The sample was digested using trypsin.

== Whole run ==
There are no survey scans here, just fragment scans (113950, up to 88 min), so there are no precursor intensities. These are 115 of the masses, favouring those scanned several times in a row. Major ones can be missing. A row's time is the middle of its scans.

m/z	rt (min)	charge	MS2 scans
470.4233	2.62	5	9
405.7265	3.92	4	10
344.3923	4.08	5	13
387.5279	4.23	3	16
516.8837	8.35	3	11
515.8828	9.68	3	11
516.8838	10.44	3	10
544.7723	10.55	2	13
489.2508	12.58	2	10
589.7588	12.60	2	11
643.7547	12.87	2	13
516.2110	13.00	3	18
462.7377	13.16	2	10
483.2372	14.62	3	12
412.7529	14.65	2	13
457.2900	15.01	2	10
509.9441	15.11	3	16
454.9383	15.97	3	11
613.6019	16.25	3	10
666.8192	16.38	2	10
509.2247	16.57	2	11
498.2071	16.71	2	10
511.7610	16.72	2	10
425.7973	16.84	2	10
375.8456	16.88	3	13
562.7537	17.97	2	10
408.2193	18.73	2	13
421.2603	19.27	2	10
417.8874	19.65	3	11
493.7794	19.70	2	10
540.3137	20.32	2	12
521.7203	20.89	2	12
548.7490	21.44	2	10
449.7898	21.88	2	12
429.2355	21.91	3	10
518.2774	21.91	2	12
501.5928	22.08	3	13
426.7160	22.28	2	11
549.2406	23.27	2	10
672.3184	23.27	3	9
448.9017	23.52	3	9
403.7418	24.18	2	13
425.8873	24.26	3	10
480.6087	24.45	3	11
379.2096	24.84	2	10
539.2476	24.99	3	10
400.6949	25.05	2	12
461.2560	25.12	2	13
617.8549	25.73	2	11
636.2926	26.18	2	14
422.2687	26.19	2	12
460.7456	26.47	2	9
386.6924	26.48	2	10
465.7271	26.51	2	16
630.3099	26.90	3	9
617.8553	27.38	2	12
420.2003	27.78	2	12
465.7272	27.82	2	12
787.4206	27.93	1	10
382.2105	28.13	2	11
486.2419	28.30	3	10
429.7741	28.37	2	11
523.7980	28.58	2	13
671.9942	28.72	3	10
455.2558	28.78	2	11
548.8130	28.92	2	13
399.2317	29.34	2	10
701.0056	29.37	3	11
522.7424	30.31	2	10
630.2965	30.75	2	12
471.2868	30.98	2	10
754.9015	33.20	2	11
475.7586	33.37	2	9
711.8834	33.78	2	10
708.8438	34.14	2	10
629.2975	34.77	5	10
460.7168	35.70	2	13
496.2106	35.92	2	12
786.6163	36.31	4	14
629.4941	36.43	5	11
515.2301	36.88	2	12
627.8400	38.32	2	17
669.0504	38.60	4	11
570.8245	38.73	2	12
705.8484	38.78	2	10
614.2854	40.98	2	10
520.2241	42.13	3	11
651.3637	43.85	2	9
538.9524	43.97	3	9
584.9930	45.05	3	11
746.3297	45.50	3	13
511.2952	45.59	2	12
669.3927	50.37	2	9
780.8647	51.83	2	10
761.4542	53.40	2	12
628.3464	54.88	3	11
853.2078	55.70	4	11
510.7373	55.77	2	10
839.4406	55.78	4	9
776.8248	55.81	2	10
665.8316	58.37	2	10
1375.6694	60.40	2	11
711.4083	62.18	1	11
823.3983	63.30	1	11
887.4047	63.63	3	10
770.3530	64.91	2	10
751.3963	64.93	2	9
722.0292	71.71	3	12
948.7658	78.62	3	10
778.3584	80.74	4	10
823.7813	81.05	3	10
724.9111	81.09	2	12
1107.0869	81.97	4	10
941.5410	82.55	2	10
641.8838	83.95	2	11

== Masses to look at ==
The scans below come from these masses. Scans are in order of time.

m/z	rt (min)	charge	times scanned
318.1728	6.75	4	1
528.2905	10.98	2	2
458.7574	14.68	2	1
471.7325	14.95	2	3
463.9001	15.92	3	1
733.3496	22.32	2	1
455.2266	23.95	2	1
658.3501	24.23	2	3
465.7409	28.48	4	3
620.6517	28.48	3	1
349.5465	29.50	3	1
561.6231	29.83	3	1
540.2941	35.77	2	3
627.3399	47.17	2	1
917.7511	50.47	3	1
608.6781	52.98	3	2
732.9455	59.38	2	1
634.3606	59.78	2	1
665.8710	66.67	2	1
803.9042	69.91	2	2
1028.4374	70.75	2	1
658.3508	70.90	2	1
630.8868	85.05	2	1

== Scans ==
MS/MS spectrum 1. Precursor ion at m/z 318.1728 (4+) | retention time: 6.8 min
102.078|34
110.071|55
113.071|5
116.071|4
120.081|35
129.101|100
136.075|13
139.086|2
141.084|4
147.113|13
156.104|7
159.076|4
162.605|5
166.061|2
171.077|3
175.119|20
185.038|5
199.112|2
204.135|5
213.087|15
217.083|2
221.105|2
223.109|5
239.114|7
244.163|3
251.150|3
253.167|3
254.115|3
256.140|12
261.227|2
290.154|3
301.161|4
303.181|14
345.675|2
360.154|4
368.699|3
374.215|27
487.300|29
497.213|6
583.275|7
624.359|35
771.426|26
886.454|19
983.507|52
Assignment: GTKPDFHLAQR
Match probability: 99%
Could also be: none
Peak annotations:
110.071 → Imm-H
120.081 → Imm-F
159.076 → b2
175.119 → y1
213.087 → int. PD
251.150 → int. HL
303.181 → y2
360.154 → int. PDF
374.215 → y3
487.300 → y4
497.213 → int. PDFH
624.359 → y5
771.426 → y6
886.454 → y7
983.507 → y8

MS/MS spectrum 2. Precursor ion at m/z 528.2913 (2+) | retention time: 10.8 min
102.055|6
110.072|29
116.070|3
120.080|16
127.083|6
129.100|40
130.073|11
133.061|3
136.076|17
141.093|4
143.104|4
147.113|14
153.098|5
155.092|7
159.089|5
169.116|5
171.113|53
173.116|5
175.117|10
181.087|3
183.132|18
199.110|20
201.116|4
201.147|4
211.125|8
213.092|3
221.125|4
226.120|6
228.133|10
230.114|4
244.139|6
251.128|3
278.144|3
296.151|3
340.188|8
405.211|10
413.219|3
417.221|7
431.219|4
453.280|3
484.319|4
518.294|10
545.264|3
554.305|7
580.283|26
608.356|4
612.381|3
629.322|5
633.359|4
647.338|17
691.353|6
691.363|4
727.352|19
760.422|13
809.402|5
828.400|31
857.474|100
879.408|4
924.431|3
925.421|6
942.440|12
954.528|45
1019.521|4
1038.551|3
Assignment: TPPIEISGNK
Match probability: 99%
Could also be: none
Peak annotations:
102.055 → Imm-E
147.113 → y1
171.113 → a2
199.110 → b2
340.188 → int. PIE
405.211 → y4
518.294 → y5
629.322 → y6-18
633.359 → b6-18
647.338 → y6
760.422 → y7
857.474 → y8
954.528 → y9

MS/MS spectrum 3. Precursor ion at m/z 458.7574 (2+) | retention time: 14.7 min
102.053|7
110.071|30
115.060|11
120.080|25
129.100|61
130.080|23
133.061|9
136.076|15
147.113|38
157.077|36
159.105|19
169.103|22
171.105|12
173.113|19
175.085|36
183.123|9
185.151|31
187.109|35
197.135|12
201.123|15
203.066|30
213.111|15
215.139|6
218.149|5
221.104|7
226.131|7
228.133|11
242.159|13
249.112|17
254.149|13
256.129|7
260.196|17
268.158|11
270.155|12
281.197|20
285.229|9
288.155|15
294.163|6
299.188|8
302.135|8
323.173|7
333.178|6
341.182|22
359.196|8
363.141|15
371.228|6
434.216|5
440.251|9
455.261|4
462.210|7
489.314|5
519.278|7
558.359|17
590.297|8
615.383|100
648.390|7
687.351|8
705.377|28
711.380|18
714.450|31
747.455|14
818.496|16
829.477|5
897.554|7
Assignment: SDVGGLQIK
Match probability: 99%
Could also be: none
Peak annotations:
147.113 → y1
203.066 → b2
228.133 → int. GGL
260.196 → y2
302.135 → b3
371.228 → y3-17
558.359 → y5
615.383 → y6
714.450 → y7
829.477 → y8

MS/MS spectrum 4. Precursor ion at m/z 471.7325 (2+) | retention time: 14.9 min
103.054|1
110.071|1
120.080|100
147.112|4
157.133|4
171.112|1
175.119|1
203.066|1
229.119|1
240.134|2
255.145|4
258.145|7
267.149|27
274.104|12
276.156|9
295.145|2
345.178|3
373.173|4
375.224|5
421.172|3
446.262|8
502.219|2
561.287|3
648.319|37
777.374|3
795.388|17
Assignment: FFSDAVEK
Match probability: 99%
Could also be: none
Peak annotations:
120.080 → Imm-F
147.112 → y1
171.112 → int. AV
203.066 → int. SD
229.119 → int. VE
258.145 → y2-18
267.149 → a2
274.104 → int. SDA
276.156 → y2
295.145 → b2
373.173 → int. SDAV
375.224 → y3
421.172 → int. FSDA
446.262 → y4
561.287 → y5
648.319 → y6
777.374 → y7-18
795.388 → y7

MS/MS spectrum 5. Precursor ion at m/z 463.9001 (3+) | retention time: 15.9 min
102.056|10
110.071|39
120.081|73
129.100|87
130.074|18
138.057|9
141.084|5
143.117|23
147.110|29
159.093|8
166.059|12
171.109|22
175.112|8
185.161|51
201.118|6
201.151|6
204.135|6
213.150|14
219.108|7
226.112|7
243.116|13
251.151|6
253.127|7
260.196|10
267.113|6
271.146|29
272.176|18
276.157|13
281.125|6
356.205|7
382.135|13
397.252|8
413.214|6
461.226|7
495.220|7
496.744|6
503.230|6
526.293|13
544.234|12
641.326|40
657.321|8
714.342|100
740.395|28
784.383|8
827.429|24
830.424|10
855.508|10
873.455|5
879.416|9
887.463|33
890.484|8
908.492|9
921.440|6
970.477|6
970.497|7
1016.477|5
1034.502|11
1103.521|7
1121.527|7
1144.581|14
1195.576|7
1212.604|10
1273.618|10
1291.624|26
Assignment: LGNAM(+15.99)FVDEHLK
Match probability: 99%
Could also be: none
Peak annotations:
102.056 → Imm-E
110.071 → Imm-H
120.081 → Imm-F
143.117 → a2
147.110 → y1
260.196 → y2
382.135 → int. DEH
397.252 → y3
495.220 → int. DEHL
503.230 → b5
526.293 → y4
641.326 → y5
740.395 → y6
887.463 → y7
970.497 → y8-64
1016.477 → y8-18
1034.502 → y8
1212.604 → y11-64

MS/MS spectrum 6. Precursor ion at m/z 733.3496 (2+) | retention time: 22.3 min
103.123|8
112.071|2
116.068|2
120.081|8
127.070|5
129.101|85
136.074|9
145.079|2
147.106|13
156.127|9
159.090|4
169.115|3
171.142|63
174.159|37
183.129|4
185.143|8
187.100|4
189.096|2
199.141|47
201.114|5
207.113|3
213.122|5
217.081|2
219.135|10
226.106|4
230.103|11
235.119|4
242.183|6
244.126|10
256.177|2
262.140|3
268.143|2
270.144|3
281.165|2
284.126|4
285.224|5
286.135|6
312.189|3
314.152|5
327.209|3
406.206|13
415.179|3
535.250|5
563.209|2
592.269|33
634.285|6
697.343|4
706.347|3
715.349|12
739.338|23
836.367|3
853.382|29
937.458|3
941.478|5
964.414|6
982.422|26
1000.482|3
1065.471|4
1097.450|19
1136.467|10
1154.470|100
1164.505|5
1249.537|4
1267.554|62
Assignment: VVIGDENFGEGSSR
Match probability: 99%
Could also be: none
Peak annotations:
120.081 → Imm-F
406.206 → y4
535.250 → y5
592.269 → y6
634.285 → y12^2
739.338 → y7
853.382 → y8
964.414 → y9-18
982.422 → y9
1097.450 → y10
1136.467 → y11-18
1154.470 → y11
1249.537 → y12-18
1267.554 → y12

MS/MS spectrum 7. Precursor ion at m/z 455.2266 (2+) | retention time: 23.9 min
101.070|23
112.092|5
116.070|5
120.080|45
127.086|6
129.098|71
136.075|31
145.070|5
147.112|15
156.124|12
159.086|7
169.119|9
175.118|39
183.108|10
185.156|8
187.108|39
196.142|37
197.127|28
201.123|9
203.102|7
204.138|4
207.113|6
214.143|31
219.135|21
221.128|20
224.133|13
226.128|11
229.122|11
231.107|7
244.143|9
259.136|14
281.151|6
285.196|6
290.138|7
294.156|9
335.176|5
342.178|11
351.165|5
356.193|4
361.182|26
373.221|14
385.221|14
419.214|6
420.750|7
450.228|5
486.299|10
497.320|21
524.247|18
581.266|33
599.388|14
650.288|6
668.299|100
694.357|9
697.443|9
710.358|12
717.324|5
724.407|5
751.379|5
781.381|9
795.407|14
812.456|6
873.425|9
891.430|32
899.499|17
Assignment: QLSGYADR
Match probability: 99%
Could also be: none
Peak annotations:
101.070 → a1
136.075 → Imm-Y
175.118 → y1
361.182 → y3
524.247 → y4
581.266 → y5
650.288 → y6-18
668.299 → y6
717.324 → b7-18
781.381 → y7

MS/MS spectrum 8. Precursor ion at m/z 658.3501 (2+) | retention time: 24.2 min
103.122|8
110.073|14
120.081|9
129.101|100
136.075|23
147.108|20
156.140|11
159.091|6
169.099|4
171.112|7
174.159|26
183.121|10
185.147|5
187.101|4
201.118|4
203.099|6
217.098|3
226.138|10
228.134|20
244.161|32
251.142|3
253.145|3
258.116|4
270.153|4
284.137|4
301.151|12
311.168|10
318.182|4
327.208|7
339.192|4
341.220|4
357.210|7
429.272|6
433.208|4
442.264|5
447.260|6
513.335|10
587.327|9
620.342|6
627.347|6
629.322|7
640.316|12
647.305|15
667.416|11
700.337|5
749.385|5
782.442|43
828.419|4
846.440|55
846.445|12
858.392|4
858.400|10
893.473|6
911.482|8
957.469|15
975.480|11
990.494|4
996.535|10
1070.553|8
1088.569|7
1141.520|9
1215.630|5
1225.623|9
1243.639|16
Assignment: AGVLEPEGM(+15.99)VGIK
Match probability: 90%
Could also be: none
Peak annotations:
129.101 → y1-18
228.134 → b3
341.220 → b4
620.342 → y6
749.385 → y7
782.442 → y8-64
828.419 → y8-18
846.440 → y8
911.482 → y9-64
957.469 → y9-18
975.480 → y9
1070.553 → y10-18
1088.569 → y10

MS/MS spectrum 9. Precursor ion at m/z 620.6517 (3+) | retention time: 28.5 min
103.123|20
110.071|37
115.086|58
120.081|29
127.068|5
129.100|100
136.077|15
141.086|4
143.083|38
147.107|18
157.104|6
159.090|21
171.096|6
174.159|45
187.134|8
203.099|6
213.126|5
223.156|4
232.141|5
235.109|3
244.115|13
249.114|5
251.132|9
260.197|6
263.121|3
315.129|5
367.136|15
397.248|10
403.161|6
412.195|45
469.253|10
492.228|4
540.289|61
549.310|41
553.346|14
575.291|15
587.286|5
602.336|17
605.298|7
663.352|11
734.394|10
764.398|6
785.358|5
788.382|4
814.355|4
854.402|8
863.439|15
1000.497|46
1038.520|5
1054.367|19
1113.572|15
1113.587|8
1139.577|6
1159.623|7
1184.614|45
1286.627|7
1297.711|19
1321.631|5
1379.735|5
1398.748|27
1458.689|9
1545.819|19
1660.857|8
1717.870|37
Assignment: AAGDFTIAIHEAEHHIK
Match probability: 99%
Could also be: none
Peak annotations:
110.071 → Imm-H
115.086 → a2
120.081 → Imm-F
143.083 → b2
260.197 → y2
315.129 → b4
663.352 → y5
734.394 → y6
764.398 → y13-18^2
863.439 → y7
1000.497 → y8
1113.587 → y9
1184.614 → y10
1297.711 → y11
1398.748 → y12
1545.819 → y13
1660.857 → y14
1717.870 → y15

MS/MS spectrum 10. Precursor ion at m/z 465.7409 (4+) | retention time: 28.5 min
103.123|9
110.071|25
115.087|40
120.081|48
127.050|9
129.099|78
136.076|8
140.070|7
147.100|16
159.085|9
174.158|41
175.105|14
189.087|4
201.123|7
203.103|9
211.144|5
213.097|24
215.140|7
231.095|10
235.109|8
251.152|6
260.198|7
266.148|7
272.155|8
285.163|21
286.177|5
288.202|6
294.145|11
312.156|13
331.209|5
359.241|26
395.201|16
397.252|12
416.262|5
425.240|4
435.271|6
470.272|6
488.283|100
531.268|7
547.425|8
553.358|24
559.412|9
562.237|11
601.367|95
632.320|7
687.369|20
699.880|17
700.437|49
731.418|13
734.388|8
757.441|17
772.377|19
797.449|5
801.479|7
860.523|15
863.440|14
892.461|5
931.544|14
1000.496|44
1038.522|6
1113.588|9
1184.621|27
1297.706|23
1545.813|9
Same neutral mass as scan 9, at another charge and at about the same time. Recurring here: that scan's y2, y6, y7, y8, y9, y10, y11 and y13.
Assignment: AAGDFTIAIHEAEHHIK
Match probability: 99%
Could also be: none
Peak annotations:
110.071 → Imm-H
115.087 → a2
120.081 → Imm-F
260.198 → y2
286.177 → int. TIA
397.252 → y3
435.271 → int. IAIH
699.880 → y12^2
734.388 → y6
863.440 → y7
1000.496 → y8
1113.588 → y9
1184.621 → y10
1297.706 → y11
1545.813 → y13
Looks chimeric with: ETVIEALR/2 at m/z 465.77, with y2 288.202, y3 359.241, y4 488.283, y5 601.367, y6 700.437

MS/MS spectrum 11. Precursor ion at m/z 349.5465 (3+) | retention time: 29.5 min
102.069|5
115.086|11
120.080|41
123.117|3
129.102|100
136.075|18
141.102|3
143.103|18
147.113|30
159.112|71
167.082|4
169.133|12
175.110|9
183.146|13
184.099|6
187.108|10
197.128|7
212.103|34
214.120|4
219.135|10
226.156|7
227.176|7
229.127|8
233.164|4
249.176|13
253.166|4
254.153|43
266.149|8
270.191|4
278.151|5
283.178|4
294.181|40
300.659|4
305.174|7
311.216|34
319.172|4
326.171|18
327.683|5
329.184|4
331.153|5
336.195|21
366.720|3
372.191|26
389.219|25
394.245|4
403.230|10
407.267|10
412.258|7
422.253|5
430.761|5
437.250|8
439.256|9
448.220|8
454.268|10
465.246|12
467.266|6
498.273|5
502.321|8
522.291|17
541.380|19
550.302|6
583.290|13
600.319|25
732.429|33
Assignment: SVKPIDIFK
Match probability: 99%
Could also be: none
Peak annotations:
120.080 → Imm-F
129.102 → y1-18
147.113 → y1
159.112 → a2
187.108 → b2
294.181 → y2
326.171 → int. PID
366.720 → y6^2
394.245 → b4-18
407.267 → y3
412.258 → b4
422.253 → y7-17^2
430.761 → y7^2
439.256 → int. PIDI
454.268 → int. KPID
522.291 → y4
732.429 → y6

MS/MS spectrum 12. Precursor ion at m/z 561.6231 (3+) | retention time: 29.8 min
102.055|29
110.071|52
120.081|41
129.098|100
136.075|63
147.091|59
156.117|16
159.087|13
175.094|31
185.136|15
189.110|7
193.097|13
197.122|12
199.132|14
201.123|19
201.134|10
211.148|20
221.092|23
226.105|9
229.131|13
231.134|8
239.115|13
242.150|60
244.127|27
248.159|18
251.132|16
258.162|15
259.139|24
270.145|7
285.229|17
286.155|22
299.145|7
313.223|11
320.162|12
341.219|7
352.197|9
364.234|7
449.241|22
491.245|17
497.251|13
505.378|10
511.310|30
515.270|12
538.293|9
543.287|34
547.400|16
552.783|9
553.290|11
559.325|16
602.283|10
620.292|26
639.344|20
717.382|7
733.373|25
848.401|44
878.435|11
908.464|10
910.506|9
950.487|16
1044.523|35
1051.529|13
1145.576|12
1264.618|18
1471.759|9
Assignment: SSLLHTPVDLENETK
Match probability: 98%
Could also be: none
Peak annotations:
102.055 → Imm-E
110.071 → Imm-H
231.134 → y2-17
248.159 → y2
270.145 → b3-18
352.197 → int. LHT
364.234 → int. LLH
491.245 → y4
538.293 → b5
602.283 → y5-18
620.292 → y5
639.344 → b6
733.373 → y6
848.401 → y7
950.487 → b9
1044.523 → y9
1145.576 → y10
1264.618 → y11-18

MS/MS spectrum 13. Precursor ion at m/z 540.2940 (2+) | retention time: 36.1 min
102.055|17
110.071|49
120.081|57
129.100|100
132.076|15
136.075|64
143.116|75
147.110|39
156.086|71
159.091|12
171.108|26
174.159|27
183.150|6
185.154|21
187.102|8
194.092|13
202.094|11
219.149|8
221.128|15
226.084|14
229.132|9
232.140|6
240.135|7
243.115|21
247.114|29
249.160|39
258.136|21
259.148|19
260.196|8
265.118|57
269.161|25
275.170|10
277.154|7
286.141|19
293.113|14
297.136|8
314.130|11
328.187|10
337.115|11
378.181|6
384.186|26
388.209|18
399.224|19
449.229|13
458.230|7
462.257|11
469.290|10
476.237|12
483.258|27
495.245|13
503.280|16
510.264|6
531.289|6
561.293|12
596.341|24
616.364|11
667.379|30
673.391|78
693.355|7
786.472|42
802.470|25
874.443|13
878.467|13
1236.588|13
Assignment: EYLGLDLQK via the M+1 peak
Match probability: 99%
Could also be: none
Peak annotations:
102.055 → a1
136.075 → Imm-Y
265.118 → a2
275.170 → y2
286.141 → int. GLD
293.113 → b2
328.187 → y6-18^2
399.224 → int. LGLD
503.280 → y4
616.364 → y5
673.391 → y6
786.472 → y7

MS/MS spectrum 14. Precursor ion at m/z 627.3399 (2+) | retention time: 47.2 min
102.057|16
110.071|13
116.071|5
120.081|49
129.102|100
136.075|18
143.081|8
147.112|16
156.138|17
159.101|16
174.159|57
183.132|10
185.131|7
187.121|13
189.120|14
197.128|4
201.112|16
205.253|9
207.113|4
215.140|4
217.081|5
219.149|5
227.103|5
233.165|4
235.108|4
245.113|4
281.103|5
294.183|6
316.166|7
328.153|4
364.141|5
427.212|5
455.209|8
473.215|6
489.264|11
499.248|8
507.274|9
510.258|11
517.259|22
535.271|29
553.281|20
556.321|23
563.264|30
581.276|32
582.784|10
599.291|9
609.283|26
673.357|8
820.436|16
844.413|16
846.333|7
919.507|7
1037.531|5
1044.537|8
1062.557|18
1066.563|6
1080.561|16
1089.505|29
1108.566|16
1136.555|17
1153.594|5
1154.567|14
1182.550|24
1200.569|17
Assignment: VSFVFHEIFK via the M+1 peak
Match probability: 90%
Could also be: none
Peak annotations:
110.071 → Imm-H
120.081 → Imm-F
129.102 → y1-18
147.112 → y1
294.183 → y2
316.166 → b3-18
673.357 → y5
820.436 → y6
919.507 → y7
1066.563 → y8
1153.594 → y9

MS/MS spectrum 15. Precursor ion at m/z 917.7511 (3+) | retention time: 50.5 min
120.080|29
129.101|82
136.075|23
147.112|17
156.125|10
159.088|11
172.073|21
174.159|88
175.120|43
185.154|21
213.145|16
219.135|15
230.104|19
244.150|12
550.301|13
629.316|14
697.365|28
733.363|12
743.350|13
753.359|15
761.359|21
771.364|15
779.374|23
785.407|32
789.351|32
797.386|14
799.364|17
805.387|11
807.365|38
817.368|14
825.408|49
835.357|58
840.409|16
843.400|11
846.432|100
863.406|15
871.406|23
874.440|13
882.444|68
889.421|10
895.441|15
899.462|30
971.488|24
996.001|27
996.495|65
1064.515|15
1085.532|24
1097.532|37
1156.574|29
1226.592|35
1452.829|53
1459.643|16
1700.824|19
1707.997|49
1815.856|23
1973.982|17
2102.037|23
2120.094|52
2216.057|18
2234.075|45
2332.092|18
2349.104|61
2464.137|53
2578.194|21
Assignment: GNNDDNEYLRLGYETNGGAFFLDR via the M+1 peak
Match probability: 60%
Could also be: GNN(+0.98)DDNEYLRLGYETNGGAFFLDR - 15%; GNNDDN(+0.98)EYLRLGYETNGGAFFLDR - 10%
The 1 Da shift has two readings: isotope or deamidation.
Peak annotations (best match):
120.080 → Imm-F
136.075 → Imm-Y
172.073 → b2
175.120 → y1
550.301 → y4
697.365 → y5
771.364 → y14-18^2
882.444 → y8
996.495 → y9
1097.532 → y10
1226.592 → y11
1973.982 → y17-18
2332.092 → y20-18

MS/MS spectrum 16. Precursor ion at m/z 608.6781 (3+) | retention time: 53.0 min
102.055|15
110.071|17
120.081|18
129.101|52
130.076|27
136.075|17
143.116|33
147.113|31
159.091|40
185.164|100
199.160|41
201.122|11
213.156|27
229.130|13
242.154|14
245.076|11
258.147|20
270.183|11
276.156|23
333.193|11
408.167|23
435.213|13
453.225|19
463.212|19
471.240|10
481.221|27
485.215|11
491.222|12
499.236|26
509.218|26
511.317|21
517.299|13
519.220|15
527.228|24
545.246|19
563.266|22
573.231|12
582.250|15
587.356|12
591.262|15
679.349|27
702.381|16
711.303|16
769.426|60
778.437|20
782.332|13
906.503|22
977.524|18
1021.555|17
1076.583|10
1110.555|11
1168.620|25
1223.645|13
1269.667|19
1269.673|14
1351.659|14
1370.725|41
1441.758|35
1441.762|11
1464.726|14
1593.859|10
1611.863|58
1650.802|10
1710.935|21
Assignment: IVGIATTFDKEFLIEK
Match probability: 99%
Could also be: none
Peak annotations:
102.055 → Imm-E
120.081 → Imm-F
129.101 → y1-18
147.113 → y1
185.164 → a2
258.147 → y2-18
270.183 → b3
276.156 → y2
778.437 → y6
1021.555 → y8
1168.620 → y9
1269.673 → y10
1370.725 → y11
1441.758 → y12
1593.859 → y14-18
1611.863 → y14
1710.935 → y15

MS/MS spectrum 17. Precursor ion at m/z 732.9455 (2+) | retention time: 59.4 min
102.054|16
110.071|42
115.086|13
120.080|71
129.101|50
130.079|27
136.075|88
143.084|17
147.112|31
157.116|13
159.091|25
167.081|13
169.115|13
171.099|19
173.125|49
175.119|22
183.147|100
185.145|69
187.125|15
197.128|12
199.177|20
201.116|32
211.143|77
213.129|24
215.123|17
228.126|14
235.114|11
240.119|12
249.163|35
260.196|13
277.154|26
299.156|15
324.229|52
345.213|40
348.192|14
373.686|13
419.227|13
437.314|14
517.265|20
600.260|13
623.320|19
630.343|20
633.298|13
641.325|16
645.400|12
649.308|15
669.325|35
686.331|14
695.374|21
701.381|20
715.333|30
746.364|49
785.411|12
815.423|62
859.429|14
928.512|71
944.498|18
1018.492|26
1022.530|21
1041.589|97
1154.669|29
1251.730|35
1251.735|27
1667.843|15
Assignment: LVPILINAIGDPTK via the M+1 peak
Match probability: 99%
Could also be: none
Peak annotations:
129.101 → y1-18
147.112 → y1
324.229 → int. PIL
345.213 → y3
437.314 → int. PILI
517.265 → y5
630.343 → y6
701.381 → y7
815.423 → y8
928.512 → y9
1041.589 → y10
1154.669 → y11
1251.730 → y12

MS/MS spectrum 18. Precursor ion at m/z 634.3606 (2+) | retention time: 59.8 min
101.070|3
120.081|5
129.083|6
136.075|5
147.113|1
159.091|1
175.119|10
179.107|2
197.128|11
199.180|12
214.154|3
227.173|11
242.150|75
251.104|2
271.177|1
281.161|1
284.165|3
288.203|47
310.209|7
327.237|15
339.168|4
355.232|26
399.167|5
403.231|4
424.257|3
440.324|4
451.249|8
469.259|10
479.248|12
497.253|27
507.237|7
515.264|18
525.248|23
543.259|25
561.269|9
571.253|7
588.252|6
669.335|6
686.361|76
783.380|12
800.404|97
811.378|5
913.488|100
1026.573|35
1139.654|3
Assignment: GALLINPWDIR
Match probability: 99%
Could also be: none
Peak annotations:
101.070 → a2
159.091 → Imm-W
175.119 → y1
199.180 → int. LL-28
214.154 → a3
227.173 → int. LL
242.150 → b3
271.177 → y2-17
288.203 → y2
327.237 → a4
355.232 → b4
399.167 → int. PWD
403.231 → y3
669.335 → y5-17
686.361 → y5
783.380 → y6-17
800.404 → y6
913.488 → y7
1026.573 → y8
1139.654 → y9

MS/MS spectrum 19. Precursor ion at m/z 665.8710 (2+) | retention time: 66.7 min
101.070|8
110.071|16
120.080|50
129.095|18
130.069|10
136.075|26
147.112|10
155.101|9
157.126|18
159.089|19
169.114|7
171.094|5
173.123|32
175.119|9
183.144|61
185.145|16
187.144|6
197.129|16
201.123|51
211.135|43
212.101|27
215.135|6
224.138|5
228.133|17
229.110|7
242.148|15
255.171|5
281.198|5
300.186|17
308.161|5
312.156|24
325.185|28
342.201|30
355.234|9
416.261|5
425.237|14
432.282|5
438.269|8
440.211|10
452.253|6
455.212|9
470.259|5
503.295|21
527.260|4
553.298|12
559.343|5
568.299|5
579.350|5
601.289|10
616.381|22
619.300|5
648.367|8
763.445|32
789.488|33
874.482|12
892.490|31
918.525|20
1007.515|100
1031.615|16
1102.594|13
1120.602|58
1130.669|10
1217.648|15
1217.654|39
Assignment: LPIDEFISLAGR
Match probability: 99%
Could also be: none
Peak annotations:
120.080 → Imm-F
175.119 → y1
242.148 → int. LAG
416.261 → y4
455.212 → int. PIDE
503.295 → y5
568.299 → b5
616.381 → y6
763.445 → y7
874.482 → y8-18
892.490 → y8
1007.515 → y9
1102.594 → y10-18
1120.602 → y10
1217.654 → y11

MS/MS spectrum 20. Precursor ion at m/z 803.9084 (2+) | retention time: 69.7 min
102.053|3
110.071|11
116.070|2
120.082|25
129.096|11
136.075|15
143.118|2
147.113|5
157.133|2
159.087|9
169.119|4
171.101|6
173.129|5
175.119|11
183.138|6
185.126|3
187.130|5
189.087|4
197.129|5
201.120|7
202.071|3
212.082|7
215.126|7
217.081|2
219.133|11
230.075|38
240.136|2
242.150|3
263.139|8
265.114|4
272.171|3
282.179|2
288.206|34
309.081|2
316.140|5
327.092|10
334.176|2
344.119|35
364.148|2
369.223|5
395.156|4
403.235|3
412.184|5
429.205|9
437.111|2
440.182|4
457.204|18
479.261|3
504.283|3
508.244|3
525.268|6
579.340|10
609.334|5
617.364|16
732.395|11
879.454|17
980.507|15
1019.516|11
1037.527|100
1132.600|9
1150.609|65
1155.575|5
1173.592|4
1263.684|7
Assignment: DNNLLGTFDLTDIR
Match probability: 99%
Could also be: none
Peak annotations:
120.082 → Imm-F
175.119 → y1
189.087 → int. TD-28
217.081 → int. TD
230.075 → b2
288.206 → y2
327.092 → b3-17
344.119 → b3
364.148 → int. TFD
403.235 → y3
440.182 → b4-17
457.204 → b4
504.283 → y4
617.364 → y5
732.395 → y6
879.454 → y7
980.507 → y8
1019.516 → y9-18
1037.527 → y9
1132.600 → y10-18
1150.609 → y10
1263.684 → y11

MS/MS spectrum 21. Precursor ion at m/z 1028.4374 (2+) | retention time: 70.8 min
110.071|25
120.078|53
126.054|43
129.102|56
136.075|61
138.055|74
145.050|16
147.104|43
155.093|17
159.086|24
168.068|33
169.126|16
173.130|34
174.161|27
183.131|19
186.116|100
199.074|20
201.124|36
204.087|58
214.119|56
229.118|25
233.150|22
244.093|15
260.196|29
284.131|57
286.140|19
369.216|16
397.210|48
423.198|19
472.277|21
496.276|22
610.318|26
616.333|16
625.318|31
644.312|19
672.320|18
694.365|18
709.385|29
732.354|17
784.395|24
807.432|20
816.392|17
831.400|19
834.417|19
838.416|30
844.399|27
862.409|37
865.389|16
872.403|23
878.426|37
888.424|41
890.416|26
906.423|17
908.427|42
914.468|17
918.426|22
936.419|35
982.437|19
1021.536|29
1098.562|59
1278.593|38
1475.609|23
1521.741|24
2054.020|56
Assignment: no confident match

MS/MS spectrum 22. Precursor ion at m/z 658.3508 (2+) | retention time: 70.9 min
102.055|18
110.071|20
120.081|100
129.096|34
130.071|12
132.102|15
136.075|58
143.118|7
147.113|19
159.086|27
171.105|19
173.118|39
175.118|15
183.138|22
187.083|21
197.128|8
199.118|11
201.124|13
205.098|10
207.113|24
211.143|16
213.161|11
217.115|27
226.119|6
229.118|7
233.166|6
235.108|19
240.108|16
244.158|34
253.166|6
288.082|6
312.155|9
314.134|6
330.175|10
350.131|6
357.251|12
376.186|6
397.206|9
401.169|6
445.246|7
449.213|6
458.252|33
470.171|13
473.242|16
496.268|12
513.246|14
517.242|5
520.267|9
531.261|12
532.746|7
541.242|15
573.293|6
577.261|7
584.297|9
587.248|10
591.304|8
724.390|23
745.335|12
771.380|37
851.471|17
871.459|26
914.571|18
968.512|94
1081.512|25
Assignment: FSLPFLDVSYK
Match probability: 99%
Could also be: none
Peak annotations:
120.081 → Imm-F
136.075 → Imm-Y
147.113 → y1
207.113 → a2
235.108 → b2
376.186 → int. FLD
397.206 → y3
445.246 → b4
473.242 → int. PFLD
724.390 → y6
871.459 → y7
968.512 → y8

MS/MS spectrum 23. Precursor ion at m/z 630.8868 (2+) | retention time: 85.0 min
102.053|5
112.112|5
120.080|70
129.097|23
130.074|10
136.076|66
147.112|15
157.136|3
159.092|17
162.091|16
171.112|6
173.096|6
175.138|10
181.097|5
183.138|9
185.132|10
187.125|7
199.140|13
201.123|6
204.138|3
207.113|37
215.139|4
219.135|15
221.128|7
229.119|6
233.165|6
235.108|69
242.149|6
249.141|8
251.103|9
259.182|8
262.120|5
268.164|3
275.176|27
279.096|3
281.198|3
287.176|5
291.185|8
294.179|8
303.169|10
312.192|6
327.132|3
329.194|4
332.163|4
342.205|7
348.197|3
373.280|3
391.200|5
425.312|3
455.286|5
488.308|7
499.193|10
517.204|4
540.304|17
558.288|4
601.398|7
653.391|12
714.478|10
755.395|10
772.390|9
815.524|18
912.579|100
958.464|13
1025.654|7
Assignment: YALPTLLDLLK via the M+1 peak
Match probability: 99%
Could also be: none
Peak annotations:
136.076 → Imm-Y
147.112 → y1
201.123 → int. LD-28
207.113 → a2
215.139 → int. TL
229.119 → int. LD
235.108 → b2
294.179 → int. LPT-18
312.192 → int. LPT
342.205 → int. LLD
348.197 → b3
373.280 → y3
455.286 → int. LLDL
488.308 → y4
540.304 → int. PTLLD
601.398 → y5
653.391 → int. PTLLDL
714.478 → y6
815.524 → y7
912.579 → y8
1025.654 → y9

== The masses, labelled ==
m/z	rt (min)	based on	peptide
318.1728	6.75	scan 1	GTKPDFHLAQR
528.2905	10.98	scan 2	TPPIEISGNK
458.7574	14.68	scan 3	SDVGGLQIK
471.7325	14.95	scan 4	FFSDAVEK
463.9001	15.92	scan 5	LGNAM(+15.99)FVDEHLK
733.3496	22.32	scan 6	VVIGDENFGEGSSR
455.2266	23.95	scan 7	QLSGYADR
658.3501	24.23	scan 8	AGVLEPEGM(+15.99)VGIK
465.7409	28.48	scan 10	AAGDFTIAIHEAEHHIK
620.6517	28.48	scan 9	AAGDFTIAIHEAEHHIK
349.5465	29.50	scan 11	SVKPIDIFK
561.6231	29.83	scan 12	SSLLHTPVDLENETK
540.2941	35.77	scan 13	EYLGLDLQK via the M+1 peak
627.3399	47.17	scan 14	VSFVFHEIFK via the M+1 peak
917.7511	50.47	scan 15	GNNDDNEYLRLGYETNGGAFFLDR via the M+1 peak (uncertain)
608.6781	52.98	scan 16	IVGIATTFDKEFLIEK
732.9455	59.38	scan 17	LVPILINAIGDPTK via the M+1 peak
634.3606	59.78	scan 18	GALLINPWDIR
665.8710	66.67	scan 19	LPIDEFISLAGR
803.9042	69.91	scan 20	DNNLLGTFDLTDIR
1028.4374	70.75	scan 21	unknown
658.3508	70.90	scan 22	FSLPFLDVSYK
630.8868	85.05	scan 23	YALPTLLDLLK via the M+1 peak